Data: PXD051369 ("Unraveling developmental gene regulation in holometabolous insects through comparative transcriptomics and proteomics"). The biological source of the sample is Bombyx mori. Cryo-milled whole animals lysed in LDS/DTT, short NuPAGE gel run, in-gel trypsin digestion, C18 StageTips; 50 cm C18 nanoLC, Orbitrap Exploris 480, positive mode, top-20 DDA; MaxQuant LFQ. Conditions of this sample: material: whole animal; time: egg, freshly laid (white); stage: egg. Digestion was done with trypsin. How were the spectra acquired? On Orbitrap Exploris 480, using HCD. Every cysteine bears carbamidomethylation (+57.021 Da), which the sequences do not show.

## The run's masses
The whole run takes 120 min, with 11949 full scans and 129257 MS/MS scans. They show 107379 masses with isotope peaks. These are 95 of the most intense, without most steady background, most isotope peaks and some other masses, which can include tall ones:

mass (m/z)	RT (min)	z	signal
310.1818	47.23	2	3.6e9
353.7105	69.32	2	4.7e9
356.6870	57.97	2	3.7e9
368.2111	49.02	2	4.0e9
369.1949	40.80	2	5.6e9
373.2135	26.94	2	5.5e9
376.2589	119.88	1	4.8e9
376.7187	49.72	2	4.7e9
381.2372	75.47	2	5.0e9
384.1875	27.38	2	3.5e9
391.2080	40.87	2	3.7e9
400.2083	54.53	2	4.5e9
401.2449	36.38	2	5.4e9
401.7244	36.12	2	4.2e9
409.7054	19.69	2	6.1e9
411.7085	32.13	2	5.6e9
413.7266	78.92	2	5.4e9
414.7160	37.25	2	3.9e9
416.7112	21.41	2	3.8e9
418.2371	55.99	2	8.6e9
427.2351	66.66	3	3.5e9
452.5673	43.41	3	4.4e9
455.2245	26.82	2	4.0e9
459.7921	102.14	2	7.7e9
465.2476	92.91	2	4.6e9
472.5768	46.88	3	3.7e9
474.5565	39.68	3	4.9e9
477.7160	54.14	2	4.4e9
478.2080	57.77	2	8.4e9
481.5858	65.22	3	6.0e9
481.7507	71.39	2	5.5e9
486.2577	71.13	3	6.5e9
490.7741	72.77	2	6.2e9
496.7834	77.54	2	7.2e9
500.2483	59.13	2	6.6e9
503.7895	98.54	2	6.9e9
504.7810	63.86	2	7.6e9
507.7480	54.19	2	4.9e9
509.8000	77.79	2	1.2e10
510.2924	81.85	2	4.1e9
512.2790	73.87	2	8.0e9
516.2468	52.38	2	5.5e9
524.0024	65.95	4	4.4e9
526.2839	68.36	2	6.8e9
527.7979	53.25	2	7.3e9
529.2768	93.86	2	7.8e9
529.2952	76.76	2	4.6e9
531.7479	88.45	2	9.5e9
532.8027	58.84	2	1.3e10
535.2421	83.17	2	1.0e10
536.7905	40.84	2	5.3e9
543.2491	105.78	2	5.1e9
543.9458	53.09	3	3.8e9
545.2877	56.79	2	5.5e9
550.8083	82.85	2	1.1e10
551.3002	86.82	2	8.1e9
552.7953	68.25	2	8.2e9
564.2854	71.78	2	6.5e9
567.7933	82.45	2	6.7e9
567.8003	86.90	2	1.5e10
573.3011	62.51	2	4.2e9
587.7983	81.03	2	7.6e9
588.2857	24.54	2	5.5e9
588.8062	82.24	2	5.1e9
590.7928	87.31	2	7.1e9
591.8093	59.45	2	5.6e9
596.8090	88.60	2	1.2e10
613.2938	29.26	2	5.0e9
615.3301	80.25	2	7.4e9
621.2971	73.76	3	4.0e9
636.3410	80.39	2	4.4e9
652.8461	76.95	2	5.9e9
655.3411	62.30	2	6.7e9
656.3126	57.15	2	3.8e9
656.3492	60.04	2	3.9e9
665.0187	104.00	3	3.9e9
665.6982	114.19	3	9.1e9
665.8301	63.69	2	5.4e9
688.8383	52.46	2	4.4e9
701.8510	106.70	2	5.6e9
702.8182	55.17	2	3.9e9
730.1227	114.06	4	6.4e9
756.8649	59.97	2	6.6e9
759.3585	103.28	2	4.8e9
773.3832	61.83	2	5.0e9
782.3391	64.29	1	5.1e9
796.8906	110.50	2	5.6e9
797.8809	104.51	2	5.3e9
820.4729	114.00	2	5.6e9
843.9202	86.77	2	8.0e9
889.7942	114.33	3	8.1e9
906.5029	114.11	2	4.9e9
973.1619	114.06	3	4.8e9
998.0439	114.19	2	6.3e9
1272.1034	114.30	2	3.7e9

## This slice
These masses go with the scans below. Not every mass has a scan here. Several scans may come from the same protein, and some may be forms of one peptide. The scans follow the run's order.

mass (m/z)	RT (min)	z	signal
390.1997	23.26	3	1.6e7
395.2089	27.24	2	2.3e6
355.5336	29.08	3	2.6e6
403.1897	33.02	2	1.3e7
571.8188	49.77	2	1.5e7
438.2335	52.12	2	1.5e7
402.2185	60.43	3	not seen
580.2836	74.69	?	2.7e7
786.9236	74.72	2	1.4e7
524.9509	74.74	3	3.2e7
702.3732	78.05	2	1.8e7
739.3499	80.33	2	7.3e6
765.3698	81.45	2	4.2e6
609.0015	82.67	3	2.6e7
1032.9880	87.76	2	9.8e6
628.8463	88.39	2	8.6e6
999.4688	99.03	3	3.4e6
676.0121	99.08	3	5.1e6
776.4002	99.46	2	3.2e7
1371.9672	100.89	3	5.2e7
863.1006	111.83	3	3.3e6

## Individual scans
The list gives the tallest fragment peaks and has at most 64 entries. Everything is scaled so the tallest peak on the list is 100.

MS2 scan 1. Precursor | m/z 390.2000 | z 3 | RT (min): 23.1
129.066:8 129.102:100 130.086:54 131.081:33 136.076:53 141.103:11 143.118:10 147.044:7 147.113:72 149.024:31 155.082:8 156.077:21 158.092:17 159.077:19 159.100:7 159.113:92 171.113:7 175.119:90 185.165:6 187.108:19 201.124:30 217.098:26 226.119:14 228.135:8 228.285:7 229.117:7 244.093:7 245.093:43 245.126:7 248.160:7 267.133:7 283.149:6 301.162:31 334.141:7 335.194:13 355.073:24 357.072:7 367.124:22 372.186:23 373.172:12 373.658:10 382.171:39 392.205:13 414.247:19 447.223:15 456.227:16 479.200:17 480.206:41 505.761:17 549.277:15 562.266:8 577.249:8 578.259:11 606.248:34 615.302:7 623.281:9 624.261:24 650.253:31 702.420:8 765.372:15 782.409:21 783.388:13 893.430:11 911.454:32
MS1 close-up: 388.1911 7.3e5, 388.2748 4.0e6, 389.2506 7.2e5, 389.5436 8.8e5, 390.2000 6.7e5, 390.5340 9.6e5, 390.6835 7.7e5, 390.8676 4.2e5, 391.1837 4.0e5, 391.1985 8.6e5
Ions assigned: none
Peptide candidates: no peptide assigned

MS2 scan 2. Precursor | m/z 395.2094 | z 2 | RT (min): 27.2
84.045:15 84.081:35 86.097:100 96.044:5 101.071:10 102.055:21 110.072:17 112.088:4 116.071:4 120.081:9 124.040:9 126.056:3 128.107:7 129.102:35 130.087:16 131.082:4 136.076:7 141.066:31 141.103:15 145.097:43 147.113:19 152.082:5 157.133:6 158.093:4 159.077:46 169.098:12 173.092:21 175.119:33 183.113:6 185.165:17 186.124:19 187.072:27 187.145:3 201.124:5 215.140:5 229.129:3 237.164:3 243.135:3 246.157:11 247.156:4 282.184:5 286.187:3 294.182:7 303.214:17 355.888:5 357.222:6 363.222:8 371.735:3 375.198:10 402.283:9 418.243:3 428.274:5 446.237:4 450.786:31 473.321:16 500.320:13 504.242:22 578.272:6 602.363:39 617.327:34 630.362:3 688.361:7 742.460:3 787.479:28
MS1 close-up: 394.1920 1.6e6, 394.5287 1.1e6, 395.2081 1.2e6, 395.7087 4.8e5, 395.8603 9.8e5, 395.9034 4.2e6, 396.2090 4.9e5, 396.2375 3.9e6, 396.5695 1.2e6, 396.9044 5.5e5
Ions assigned: 175.12: y1 | 246.16: y2 | 375.20: y3 | 504.24: y4 | 617.33: y5 | 688.36: y6 | 173.09: b2 | 158.09: y1-NH3 | 229.13: y2-NH3 | 145.10: a2 | 84.05: E-H2O immonium | 86.10: L/I immonium | 102.06: E immonium | 112.09: R-NH3 immonium
Peptide candidates:
* TALEEAR, high

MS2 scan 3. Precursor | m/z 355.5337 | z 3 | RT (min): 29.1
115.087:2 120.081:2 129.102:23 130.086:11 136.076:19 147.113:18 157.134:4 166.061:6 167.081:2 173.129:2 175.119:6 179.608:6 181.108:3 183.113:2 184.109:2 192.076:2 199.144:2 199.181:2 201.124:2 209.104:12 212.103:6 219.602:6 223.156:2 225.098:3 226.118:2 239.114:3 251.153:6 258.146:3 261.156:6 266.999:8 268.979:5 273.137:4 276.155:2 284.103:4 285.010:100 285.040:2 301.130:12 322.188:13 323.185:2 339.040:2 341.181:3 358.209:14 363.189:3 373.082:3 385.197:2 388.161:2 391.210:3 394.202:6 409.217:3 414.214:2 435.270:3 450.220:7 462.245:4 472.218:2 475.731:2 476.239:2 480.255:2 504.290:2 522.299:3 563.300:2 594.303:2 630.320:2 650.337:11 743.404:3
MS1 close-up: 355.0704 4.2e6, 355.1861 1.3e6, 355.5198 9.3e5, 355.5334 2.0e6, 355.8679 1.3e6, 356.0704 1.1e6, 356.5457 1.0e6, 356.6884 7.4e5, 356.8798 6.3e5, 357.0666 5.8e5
Ions assigned: 147.11: y1 | 261.16: y2 | 358.21: y3 | 179.61: y3++ | 630.32: y6 | 743.40: y7 | 322.19: b3 | 435.27: b4 | 522.30: b5 | 129.10: y1-H2O | 130.09: y1-NH3 | 341.18: y3-NH3 | 504.29: b5-H2O | 157.13: a2 | 409.22: int AHLS
Peptide candidates:
* IAHLSANPNK, high
Another precursor seems to contribute: LYHSLSSEK (3+), giving 276.16: y2 | 363.19: y3 | 414.21: b3 | 450.22: y4 | 563.30: y5 | 650.34: y6

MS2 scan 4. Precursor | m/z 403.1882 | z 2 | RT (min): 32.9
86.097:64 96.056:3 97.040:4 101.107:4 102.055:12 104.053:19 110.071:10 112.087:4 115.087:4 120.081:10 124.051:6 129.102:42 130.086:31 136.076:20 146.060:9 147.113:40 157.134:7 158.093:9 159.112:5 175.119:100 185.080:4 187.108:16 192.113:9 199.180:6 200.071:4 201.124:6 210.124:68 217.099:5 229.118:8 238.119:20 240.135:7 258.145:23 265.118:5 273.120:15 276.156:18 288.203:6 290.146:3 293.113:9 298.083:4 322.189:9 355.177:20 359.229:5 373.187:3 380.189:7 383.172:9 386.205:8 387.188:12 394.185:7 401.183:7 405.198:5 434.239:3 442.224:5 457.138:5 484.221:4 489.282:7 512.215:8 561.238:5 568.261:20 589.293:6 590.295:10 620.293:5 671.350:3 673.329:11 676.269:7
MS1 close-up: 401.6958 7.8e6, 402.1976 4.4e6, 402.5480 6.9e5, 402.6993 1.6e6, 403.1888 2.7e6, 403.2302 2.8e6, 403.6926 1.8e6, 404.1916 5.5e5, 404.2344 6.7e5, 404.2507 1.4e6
Ions assigned: 147.11: y1 | 276.16: y2 | 405.20: y3 | 620.29: y5 | 273.12: b3 | 401.18: b4 | 129.10: y1-H2O | 130.09: y1-NH3 | 258.15: y2-H2O | 387.19: y3-H2O | 383.17: b4-H2O | 512.22: b5-H2O | 158.09: a2 | 394.19: prec-H2O++ | 101.11: K immonium | 102.06: E immonium
Peptide candidates:
* ANSQEEK, fairly high

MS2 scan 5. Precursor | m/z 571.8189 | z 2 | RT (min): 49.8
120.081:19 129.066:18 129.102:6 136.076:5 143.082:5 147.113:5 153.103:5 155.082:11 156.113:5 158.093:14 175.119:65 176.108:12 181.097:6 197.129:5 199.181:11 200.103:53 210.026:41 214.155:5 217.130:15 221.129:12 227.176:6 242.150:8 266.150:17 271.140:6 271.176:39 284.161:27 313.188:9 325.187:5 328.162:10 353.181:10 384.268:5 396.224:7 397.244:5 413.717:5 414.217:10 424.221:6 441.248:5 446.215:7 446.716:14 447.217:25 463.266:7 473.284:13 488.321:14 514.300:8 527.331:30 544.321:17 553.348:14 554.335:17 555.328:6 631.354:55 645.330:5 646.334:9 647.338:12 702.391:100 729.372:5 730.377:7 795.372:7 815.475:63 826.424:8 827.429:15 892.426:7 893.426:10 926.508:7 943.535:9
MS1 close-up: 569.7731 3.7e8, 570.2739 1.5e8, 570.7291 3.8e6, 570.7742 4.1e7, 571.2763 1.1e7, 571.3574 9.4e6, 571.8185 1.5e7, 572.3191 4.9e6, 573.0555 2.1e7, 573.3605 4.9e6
Ions assigned: 175.12: y1 | 473.28: y4 | 544.32: y5 | 631.35: y6 | 702.39: y7 | 815.48: y8 | 943.54: y9 | 129.07: b2 | 200.10: b3 | 328.16: b4 | 441.25: b5 | 158.09: y1-NH3 | 926.51: y9-NH3 | 463.27: y9-H2O++ | 424.22: b5-NH3 | 143.08: int AA | 214.16: int QL-CO | 242.15: int QL | 271.14: int AAQ | 313.19: int AQL
Peptide candidates:
* GAAQLASAAQVR, high

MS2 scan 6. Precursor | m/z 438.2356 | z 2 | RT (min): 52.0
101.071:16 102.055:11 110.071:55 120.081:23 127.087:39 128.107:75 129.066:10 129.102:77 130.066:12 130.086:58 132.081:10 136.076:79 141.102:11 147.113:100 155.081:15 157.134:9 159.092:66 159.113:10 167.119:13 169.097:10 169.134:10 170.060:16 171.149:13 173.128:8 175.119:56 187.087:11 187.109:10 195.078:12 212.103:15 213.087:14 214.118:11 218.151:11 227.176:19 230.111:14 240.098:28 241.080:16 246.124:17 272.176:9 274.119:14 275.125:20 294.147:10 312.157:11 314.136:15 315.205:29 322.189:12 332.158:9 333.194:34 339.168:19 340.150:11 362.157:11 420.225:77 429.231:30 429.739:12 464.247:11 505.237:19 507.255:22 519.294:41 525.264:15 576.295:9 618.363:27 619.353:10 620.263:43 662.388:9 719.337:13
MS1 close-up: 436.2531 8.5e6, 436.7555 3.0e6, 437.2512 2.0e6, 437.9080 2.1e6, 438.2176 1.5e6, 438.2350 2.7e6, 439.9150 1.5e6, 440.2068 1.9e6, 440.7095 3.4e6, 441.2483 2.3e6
Ions assigned: 147.11: y1 | 333.19: y2 | 420.23: y3 | 519.29: y4 | 618.36: y5 | 129.10: y1-H2O | 130.09: y1-NH3 | 240.10: b2-H2O | 241.08: b2-NH3 | 339.17: b3-H2O | 340.15: b3-NH3 | 525.26: b5-H2O | 101.07: a1 | 230.11: a2 | 429.23: prec-H2O++ | 102.06: E immonium | 159.09: W immonium
Peptide candidates:
* QEVVSWK, high

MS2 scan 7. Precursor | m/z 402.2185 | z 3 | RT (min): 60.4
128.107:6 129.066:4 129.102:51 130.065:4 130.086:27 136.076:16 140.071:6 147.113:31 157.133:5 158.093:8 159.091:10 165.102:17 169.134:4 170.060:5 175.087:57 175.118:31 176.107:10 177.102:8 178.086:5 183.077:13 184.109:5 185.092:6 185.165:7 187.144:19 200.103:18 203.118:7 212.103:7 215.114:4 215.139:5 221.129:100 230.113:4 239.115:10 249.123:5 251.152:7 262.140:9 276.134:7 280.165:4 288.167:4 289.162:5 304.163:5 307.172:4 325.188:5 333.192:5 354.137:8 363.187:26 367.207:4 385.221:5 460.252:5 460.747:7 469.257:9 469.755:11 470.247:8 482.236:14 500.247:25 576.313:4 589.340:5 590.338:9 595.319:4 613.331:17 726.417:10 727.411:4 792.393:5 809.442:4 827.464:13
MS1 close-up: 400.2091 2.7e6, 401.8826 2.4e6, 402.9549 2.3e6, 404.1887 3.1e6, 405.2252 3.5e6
Ions assigned: 147.11: y1 | 262.14: y2 | 363.19: y3 | 500.25: y4 | 613.33: y5 | 307.17: y5++ | 726.42: y6 | 827.46: y7 | 249.12: b2 | 129.10: y1-H2O | 130.09: y1-NH3 | 482.24: y4-H2O | 595.32: y5-H2O | 469.26: y8-H2O++ | 469.76: y8-NH3++ | 221.13: a2 | 187.14: int TL-CO | 212.10: int QT-H2O | 215.14: int TL | 230.11: int QT | 239.12: int HT | 251.15: int LH | 276.13: int FQ
Peptide candidates:
* TFQTLLHTDK with an M+1 precursor, high

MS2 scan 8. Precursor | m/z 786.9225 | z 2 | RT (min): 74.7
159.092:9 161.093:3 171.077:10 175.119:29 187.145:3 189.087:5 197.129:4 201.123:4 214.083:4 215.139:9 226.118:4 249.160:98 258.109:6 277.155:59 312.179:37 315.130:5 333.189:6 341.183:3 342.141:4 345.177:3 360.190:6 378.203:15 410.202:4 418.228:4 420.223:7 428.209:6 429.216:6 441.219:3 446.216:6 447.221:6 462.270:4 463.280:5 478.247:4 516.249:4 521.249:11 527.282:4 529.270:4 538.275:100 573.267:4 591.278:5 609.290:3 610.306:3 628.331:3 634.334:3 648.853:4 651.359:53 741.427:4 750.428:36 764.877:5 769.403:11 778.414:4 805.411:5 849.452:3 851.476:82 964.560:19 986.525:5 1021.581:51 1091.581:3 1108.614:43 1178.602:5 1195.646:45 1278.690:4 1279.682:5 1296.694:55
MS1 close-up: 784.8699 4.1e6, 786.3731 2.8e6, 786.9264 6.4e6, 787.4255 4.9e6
Ions assigned: 175.12: y1 | 312.18: y2 | 441.22: y3 | 538.28: y4 | 651.36: y5 | 750.43: y6 | 851.48: y7 | 964.56: y8 | 1021.58: y9 | 1108.61: y10 | 1195.65: y11 | 1296.69: y12 | 648.85: y12++ | 277.16: b2 | 378.20: b3 | 609.29: b6 | 521.25: y4-NH3 | 634.33: y5-NH3 | 1091.58: y10-NH3 | 1278.69: y12-H2O | 360.19: b3-H2O | 447.22: b4-H2O | 591.28: b6-H2O | 805.41: b8-H2O | 249.16: a2 | 778.41: prec-NH3++ | 161.09: int TS-CO | 171.08: int TS-H2O | 187.15: int LT-CO | 189.09: int TS | 197.13: int LT-H2O | 201.12: int TV | 215.14: int LT | 345.18: int SSGL
Peptide candidates:
* YLTSSGLTVLPEHR, high

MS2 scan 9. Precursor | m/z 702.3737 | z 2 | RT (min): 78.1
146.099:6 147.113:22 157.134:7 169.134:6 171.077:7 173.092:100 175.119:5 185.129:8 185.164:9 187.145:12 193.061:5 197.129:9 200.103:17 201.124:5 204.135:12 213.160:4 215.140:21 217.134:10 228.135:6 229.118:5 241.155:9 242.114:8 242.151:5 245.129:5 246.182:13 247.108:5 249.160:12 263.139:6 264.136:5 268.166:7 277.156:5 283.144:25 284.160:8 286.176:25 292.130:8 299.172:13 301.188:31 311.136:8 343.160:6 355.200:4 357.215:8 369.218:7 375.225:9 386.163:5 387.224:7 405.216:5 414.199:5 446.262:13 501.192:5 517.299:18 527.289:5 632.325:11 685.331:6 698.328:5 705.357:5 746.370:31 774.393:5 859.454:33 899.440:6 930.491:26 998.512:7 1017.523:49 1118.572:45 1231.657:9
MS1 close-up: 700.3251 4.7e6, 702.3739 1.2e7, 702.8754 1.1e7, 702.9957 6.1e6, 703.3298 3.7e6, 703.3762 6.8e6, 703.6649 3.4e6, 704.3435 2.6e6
Ions assigned: 147.11: y1 | 246.18: y2 | 375.23: y3 | 446.26: y4 | 517.30: y5 | 632.33: y6 | 746.37: y7 | 859.45: y8 | 930.49: y9 | 1017.52: y10 | 1118.57: y11 | 1231.66: y12 | 173.09: b2 | 286.18: b3 | 387.22: b4 | 357.22: y3-H2O | 268.17: b3-H2O | 369.22: b4-H2O | 527.29: b6-H2O | 157.13: int AL-CO | 185.13: int AL | 187.15: int LT-CO | 197.13: int LT-H2O | 201.12: int EV-CO | 215.14: int LT | 228.14: int LN | 229.12: int EV | 299.17: int ALN | 343.16: int LND | 414.20: int ALND
Peptide candidates:
* TALTSALNDAAEVK, high

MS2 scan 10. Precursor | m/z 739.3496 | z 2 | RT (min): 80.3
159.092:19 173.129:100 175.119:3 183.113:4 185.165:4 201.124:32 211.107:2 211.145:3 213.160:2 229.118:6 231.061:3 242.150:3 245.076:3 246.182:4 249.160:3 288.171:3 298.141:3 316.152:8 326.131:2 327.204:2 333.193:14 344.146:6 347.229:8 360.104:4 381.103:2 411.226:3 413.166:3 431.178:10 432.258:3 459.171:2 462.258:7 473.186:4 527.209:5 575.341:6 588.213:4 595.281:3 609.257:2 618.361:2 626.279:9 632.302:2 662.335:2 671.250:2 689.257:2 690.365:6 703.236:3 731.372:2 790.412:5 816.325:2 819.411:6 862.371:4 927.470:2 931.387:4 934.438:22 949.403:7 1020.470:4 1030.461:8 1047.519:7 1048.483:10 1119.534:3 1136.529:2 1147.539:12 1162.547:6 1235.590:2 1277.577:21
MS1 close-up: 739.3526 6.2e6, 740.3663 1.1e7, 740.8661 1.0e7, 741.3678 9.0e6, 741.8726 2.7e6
Ions assigned: 246.18: y2 | 347.23: y3 | 462.26: y4 | 575.34: y5 | 690.37: y6 | 819.41: y7 | 934.44: y8 | 1047.52: y9 | 1162.55: y10 | 1277.58: y11 | 201.12: b2 | 316.15: b3 | 431.18: b4 | 183.11: b2-H2O | 298.14: b3-H2O | 413.17: b4-H2O | 173.13: a2 | 229.12: int ID | 231.06: int DD | 245.08: int DE | 344.15: int IDD | 360.10: int DED | 459.17: int DDID | 473.19: int DIDE
Peptide candidates:
* SIDDIDEDLDTVK, high

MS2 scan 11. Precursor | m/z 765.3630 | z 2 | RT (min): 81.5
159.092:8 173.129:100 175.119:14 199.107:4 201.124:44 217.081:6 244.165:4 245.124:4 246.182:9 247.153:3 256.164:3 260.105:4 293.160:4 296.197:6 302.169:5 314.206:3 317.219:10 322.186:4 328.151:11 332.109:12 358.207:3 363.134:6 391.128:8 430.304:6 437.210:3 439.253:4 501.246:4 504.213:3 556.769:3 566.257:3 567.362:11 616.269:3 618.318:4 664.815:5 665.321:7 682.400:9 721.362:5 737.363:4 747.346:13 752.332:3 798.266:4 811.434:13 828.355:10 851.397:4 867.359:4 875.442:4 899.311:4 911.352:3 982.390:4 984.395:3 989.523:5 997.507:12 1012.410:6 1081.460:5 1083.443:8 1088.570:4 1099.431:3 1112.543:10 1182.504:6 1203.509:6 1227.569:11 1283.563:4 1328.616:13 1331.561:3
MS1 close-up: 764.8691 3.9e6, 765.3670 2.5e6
Ions assigned: none
Peptide candidates: none found

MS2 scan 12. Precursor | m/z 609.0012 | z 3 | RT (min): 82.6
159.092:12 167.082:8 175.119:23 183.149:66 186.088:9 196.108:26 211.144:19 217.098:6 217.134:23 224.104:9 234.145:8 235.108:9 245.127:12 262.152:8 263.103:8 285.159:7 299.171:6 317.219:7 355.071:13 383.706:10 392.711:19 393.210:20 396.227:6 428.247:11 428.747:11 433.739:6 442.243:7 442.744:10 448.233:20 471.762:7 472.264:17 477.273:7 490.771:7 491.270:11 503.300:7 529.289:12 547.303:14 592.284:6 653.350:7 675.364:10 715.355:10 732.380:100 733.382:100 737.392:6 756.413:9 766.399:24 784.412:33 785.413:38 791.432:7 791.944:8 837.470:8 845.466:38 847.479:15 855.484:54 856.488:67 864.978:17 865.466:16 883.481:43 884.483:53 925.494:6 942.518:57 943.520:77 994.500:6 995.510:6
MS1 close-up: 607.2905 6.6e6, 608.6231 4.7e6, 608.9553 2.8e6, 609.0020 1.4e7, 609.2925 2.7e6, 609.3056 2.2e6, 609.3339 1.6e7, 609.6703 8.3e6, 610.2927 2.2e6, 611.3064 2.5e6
Ions assigned: 175.12: y1 | 262.15: y2 | 448.23: y3 | 547.30: y4 | 675.36: y5 | 732.38: y6 | 845.47: y7 | 942.52: y8 | 471.76: y8++ | 245.13: b2 | 529.29: b4 | 784.41: b7 | 392.71: b7++ | 883.48: b8 | 442.24: b8++ | 490.77: b9++ | 715.36: y6-NH3 | 925.49: y8-NH3 | 766.40: b7-H2O | 383.71: b7-H2O++ | 865.47: b8-H2O | 217.13: a2 | 756.41: a7 | 855.48: a8 | 285.16: int GQV | 299.17: int IGQ | 396.23: int PIGQ | 159.09: W immonium
Peptide candidates:
* PFQRPASVPIGQVWSR, high

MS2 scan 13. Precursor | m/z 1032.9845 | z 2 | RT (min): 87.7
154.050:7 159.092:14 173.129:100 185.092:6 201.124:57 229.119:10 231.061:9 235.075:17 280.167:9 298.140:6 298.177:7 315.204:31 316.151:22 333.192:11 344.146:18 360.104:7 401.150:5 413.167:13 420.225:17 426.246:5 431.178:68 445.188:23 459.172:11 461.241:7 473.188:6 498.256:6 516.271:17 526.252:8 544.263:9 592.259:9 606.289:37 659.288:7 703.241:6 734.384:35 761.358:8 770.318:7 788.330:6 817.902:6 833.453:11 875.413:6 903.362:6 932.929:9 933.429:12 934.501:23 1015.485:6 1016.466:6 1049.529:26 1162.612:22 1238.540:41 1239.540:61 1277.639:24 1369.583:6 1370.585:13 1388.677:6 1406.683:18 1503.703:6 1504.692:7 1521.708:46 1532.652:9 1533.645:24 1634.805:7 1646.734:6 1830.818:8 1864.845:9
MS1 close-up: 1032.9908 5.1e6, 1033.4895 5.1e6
Relative to scan 10, this peptide measures about 587.27 Da heavier. Shared peaks include scan 10's b2, b3 and b4. Moved by the same mass: that scan's y2 to 833.45 (y7 here), y3 to 934.50 (y8 here), y4 to 1049.53 (y9 here), y5 to 1162.61 (y10 here), y6 to 1277.64 (y11 here).
Ions assigned: 333.19: y2 | 420.23: y3 | 606.29: y5 | 734.38: y6 | 833.45: y7 | 934.50: y8 | 1049.53: y9 | 1162.61: y10 | 1277.64: y11 | 1406.68: y12 | 1521.71: y13 | 761.36: y13++ | 1634.81: y14 | 817.90: y14++ | 875.41: y15++ | 1864.85: y16 | 932.93: y16++ | 201.12: b2 | 316.15: b3 | 431.18: b4 | 544.26: b5 | 659.29: b6 | 788.33: b7 | 903.36: b8 | 1388.68: y12-H2O | 1503.70: y13-H2O | 1504.69: y13-NH3 | 298.14: b3-H2O | 413.17: b4-H2O | 526.25: b5-H2O | 770.32: b7-H2O | 173.13: a2 | 516.27: a5 | 229.12: int ID | 231.06: int DD | 344.15: int IDD | 360.10: int DED | 459.17: int DDID | 473.19: int DIDE | 159.09: W immonium | 933.43: y16++ M+1
Peptide candidates:
* SIDDIDEDLDTVKGESWK, high

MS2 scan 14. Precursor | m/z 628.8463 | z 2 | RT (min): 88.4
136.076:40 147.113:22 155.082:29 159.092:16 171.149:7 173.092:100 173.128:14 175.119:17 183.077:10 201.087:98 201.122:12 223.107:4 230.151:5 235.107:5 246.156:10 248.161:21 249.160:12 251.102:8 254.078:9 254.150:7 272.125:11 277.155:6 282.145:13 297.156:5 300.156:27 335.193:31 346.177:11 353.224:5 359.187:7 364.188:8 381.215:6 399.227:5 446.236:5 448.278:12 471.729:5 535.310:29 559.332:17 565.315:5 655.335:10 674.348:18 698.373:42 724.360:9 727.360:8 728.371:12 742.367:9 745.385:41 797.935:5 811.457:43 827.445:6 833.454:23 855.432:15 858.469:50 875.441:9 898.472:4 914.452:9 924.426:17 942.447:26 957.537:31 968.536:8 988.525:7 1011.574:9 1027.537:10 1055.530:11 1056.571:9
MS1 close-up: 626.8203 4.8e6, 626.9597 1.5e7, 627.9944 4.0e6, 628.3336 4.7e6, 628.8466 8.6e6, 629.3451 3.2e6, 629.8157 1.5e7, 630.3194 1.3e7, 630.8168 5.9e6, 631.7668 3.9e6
Ions assigned: 175.12: y1 | 246.16: y2 | 446.24: y4 | 674.35: y6 | 745.39: y7 | 858.47: y8 | 957.54: y9 | 201.09: b2 | 300.16: b3 | 399.23: b4 | 698.37: b7 | 811.46: b8 | 364.19: y7-H2O++ | 183.08: b2-H2O | 282.15: b3-H2O | 381.22: b4-H2O | 173.09: a2
Peptide candidates:
* EAVVLADLAEAR, high
Another precursor seems to contribute: AEAM[Oxidation]RPAQSILYSLSTK (3+), giving 147.11: y1 | 248.16: y2 | 272.13: b3 | 335.19: y3 | 448.28: y4 | 535.31: y5 | 1011.57: y9

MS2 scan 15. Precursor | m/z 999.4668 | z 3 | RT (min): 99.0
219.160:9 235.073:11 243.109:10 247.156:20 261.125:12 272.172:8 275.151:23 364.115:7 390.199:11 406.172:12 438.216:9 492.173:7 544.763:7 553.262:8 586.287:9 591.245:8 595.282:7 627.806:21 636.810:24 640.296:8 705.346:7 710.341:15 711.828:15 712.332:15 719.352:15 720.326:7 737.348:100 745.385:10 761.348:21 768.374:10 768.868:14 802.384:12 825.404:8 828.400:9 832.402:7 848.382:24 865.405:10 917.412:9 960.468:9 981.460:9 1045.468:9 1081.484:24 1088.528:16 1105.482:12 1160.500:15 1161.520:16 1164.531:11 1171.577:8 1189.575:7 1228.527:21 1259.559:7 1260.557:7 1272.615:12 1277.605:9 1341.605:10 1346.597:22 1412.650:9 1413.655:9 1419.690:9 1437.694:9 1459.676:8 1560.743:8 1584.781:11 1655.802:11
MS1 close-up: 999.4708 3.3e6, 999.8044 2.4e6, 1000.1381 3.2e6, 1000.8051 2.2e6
Ions assigned: none
Peptide candidates: unidentified

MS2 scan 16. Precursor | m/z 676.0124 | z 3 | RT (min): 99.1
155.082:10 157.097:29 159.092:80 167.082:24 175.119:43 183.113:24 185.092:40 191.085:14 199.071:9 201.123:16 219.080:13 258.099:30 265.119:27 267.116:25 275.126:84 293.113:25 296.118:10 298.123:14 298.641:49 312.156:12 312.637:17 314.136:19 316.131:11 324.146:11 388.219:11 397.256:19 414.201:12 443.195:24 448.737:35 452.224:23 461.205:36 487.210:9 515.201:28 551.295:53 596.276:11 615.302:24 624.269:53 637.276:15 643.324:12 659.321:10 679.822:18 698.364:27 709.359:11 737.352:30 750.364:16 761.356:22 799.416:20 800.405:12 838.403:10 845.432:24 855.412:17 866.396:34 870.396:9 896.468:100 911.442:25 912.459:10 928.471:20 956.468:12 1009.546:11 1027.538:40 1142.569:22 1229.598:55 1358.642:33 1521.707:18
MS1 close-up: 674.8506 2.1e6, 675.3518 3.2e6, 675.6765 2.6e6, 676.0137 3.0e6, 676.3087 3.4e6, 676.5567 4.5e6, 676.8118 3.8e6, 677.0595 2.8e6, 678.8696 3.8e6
Ions assigned: 397.26: y3 | 643.32: y5 | 799.42: y7 | 896.47: y8 | 448.74: y8++ | 1009.55: y9 | 956.47: y17++ | 201.12: b2 | 615.30: b6 | 183.11: b2-H2O | 312.16: b3-H2O | 314.14: int SEP | 414.20: int PTSQ | 637.28: int PGVMDH | 159.09: W immonium
Peptide candidates:
* LSEPTSQSWLPGVMDHLK with an M+1 precursor, fairly high

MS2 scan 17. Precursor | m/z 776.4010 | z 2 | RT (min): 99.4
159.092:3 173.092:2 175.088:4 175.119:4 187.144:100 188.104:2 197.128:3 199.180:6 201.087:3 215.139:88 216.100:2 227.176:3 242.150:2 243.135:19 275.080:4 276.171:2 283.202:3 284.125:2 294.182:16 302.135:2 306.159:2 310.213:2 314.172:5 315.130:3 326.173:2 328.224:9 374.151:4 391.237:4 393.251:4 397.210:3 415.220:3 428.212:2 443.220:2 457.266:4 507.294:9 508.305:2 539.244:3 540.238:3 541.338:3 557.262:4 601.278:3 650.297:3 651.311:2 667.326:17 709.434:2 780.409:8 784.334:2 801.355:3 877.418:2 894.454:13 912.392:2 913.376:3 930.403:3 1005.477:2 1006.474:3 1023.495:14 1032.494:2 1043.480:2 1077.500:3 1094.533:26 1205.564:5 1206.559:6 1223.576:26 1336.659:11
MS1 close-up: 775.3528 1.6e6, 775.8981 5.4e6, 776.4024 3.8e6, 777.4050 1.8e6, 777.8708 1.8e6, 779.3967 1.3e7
Ions assigned: 294.18: y2 | 393.25: y3 | 507.29: y4 | 667.33: y5 | 780.41: y6 | 894.45: y7 | 1023.50: y8 | 1094.53: y9 | 1223.58: y10 | 1336.66: y11 | 215.14: b2 | 328.22: b3 | 457.27: b4 | 276.17: y2-H2O | 650.30: y5-NH3 | 877.42: y7-NH3 | 1005.48: y8-H2O | 1006.47: y8-NH3 | 1077.50: y9-NH3 | 1205.56: y10-H2O | 1206.56: y10-NH3 | 197.13: b2-H2O | 310.21: b3-H2O | 187.14: a2 | 173.09: int EA-CO | 199.18: int LI-CO | 201.09: int EA | 227.18: int LI | 243.14: int IE | 275.08: int CN | 314.17: int IEA | 315.13: int AEN | 374.15: int CNV | 428.21: int AENL
Peptide candidates:
* TLIEAENLCNVFK with an M+1 precursor, high

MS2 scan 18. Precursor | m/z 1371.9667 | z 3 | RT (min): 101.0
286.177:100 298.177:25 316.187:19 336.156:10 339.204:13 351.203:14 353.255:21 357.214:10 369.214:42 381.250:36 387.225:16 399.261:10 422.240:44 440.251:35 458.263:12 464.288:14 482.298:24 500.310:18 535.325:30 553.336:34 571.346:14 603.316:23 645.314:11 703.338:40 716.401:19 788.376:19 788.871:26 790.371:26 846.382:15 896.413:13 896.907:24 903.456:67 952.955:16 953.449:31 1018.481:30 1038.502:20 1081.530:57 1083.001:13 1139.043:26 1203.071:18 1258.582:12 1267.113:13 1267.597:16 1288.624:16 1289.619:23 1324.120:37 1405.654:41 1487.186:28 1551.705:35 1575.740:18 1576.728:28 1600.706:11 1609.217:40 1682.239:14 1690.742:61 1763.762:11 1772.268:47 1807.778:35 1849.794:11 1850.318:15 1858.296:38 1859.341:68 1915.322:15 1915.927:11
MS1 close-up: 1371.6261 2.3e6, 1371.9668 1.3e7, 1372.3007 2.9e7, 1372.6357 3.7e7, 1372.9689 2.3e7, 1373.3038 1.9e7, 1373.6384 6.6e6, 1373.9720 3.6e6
Ions assigned: none
Peptide candidates: no reliable match
Some peaks fit a peptide that may have been co-isolated: ALTITAYYDEYYNQQNSGILTDATDRNDLSPNSETR (3+), giving 286.18: b3 | 399.26: b4 | 500.31: b5 | 571.35: b6 | 703.34: y6 | 790.37: y7 | 903.46: y8 | 1018.48: y9 | 1288.62: y11 | 1575.74: y14

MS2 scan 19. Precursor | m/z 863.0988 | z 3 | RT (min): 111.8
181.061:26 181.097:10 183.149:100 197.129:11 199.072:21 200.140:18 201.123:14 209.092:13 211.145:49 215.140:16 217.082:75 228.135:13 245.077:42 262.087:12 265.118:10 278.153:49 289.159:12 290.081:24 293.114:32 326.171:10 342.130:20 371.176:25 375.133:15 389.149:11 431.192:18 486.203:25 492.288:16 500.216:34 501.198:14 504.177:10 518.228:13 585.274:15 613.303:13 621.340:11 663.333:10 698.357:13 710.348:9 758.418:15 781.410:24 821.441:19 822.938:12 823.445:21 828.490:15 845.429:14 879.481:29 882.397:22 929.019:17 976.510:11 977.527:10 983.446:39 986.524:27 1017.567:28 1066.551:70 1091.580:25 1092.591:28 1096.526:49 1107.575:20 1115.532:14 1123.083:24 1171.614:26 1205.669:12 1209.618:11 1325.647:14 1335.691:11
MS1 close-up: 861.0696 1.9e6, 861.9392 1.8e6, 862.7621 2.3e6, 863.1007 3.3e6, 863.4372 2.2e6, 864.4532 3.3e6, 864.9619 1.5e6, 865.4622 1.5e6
Ions assigned: 278.15: y2 | 492.29: y4 | 621.34: y5 | 821.44: y7 | 1017.57: y9 | 758.42: y13++ | 822.94: y14++ | 879.48: y15++ | 929.02: y16++ | 986.52: y17++ | 1066.55: y18++ | 1123.08: y19++ | 1171.61: y20++ | 781.41: y20+++ | 245.08: b2 | 342.13: b3 | 977.53: y17-H2O++ | 217.08: a2 | 371.18: int PLC | 375.13: int CDV | 389.15: int LCD | 486.20: int PLCD | 500.22: int EPLC | 585.27: int PLCDV | 698.36: int PLCDVL | 823.45: y14++ M+1
Peptide candidates:
* DEPLCDVLEINRDPVSIETIMK with an M+1 precursor, high

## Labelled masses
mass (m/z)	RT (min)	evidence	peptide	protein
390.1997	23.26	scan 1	unknown	-
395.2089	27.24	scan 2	TALEEAR	Protein Spindly (A0A8R2AHJ3)
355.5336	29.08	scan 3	IAHLSANPNK	Protein Spindly (A0A8R2AHJ3)
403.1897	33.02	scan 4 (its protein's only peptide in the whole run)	ANSQEEK	Inverted formin-2 (A0A8R2QTV6) (rests on one peptide)
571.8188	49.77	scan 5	GAAQLASAAQVR	Protein Spindly (A0A8R2AHJ3)
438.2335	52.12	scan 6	QEVVSWK	Protein Spindly (A0A8R2AHJ3)
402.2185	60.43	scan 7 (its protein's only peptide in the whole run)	TFQTLLHTDK with an M+1 precursor	DUF3730 domain-containing protein (A0A8R2M4H9) (rests on one peptide)
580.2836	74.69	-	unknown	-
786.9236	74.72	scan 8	YLTSSGLTVLPEHR	N-acetyltransferase domain-containing protein (A0A8R2HT13)
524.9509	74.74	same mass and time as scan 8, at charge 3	YLTSSGLTVLPEHR	N-acetyltransferase domain-containing protein (A0A8R2HT13)
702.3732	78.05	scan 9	TALTSALNDAAEVK	Protein Spindly (A0A8R2AHJ3)
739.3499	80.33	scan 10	SIDDIDEDLDTVK	N-acetyltransferase domain-containing protein (A0A8R2HT13)
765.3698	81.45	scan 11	unknown	-
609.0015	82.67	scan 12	PFQRPASVPIGQVWSR	N-acetyltransferase domain-containing protein (A0A8R2HT13)
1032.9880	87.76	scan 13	SIDDIDEDLDTVKGESWK	N-acetyltransferase domain-containing protein (A0A8R2HT13)
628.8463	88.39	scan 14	EAVVLADLAEAR	Protein Spindly (A0A8R2AHJ3)
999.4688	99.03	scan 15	unknown	-
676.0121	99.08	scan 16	LSEPTSQSWLPGVMDHLK with an M+1 precursor	Protein Spindly (A0A8R2AHJ3)
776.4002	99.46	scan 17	TLIEAENLCNVFK with an M+1 precursor	N-acetyltransferase domain-containing protein (A0A8R2HT13)
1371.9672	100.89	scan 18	unknown	-
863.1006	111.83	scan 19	DEPLCDVLEINRDPVSIETIMK with an M+1 precursor	N-acetyltransferase domain-containing protein (A0A8R2HT13)

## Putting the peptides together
- Scans 2, 3, 5, 6, 9, 14 and 16: 7 peptides of Protein Spindly (101735996, A0A8R2AHJ3). These scans cover residues 146-173, 204-215, 327-344, 358-369 and 375-384 of its 429 residues.
- Scans 8, 10, 12, 13, 17 and 19: 6 peptides of N-acetyltransferase domain-containing protein (101737875, A0A8R2HT13). These scans cover residues 9-24, 61-82, 117-134, 139-151 and 158-171 of its 250 residues.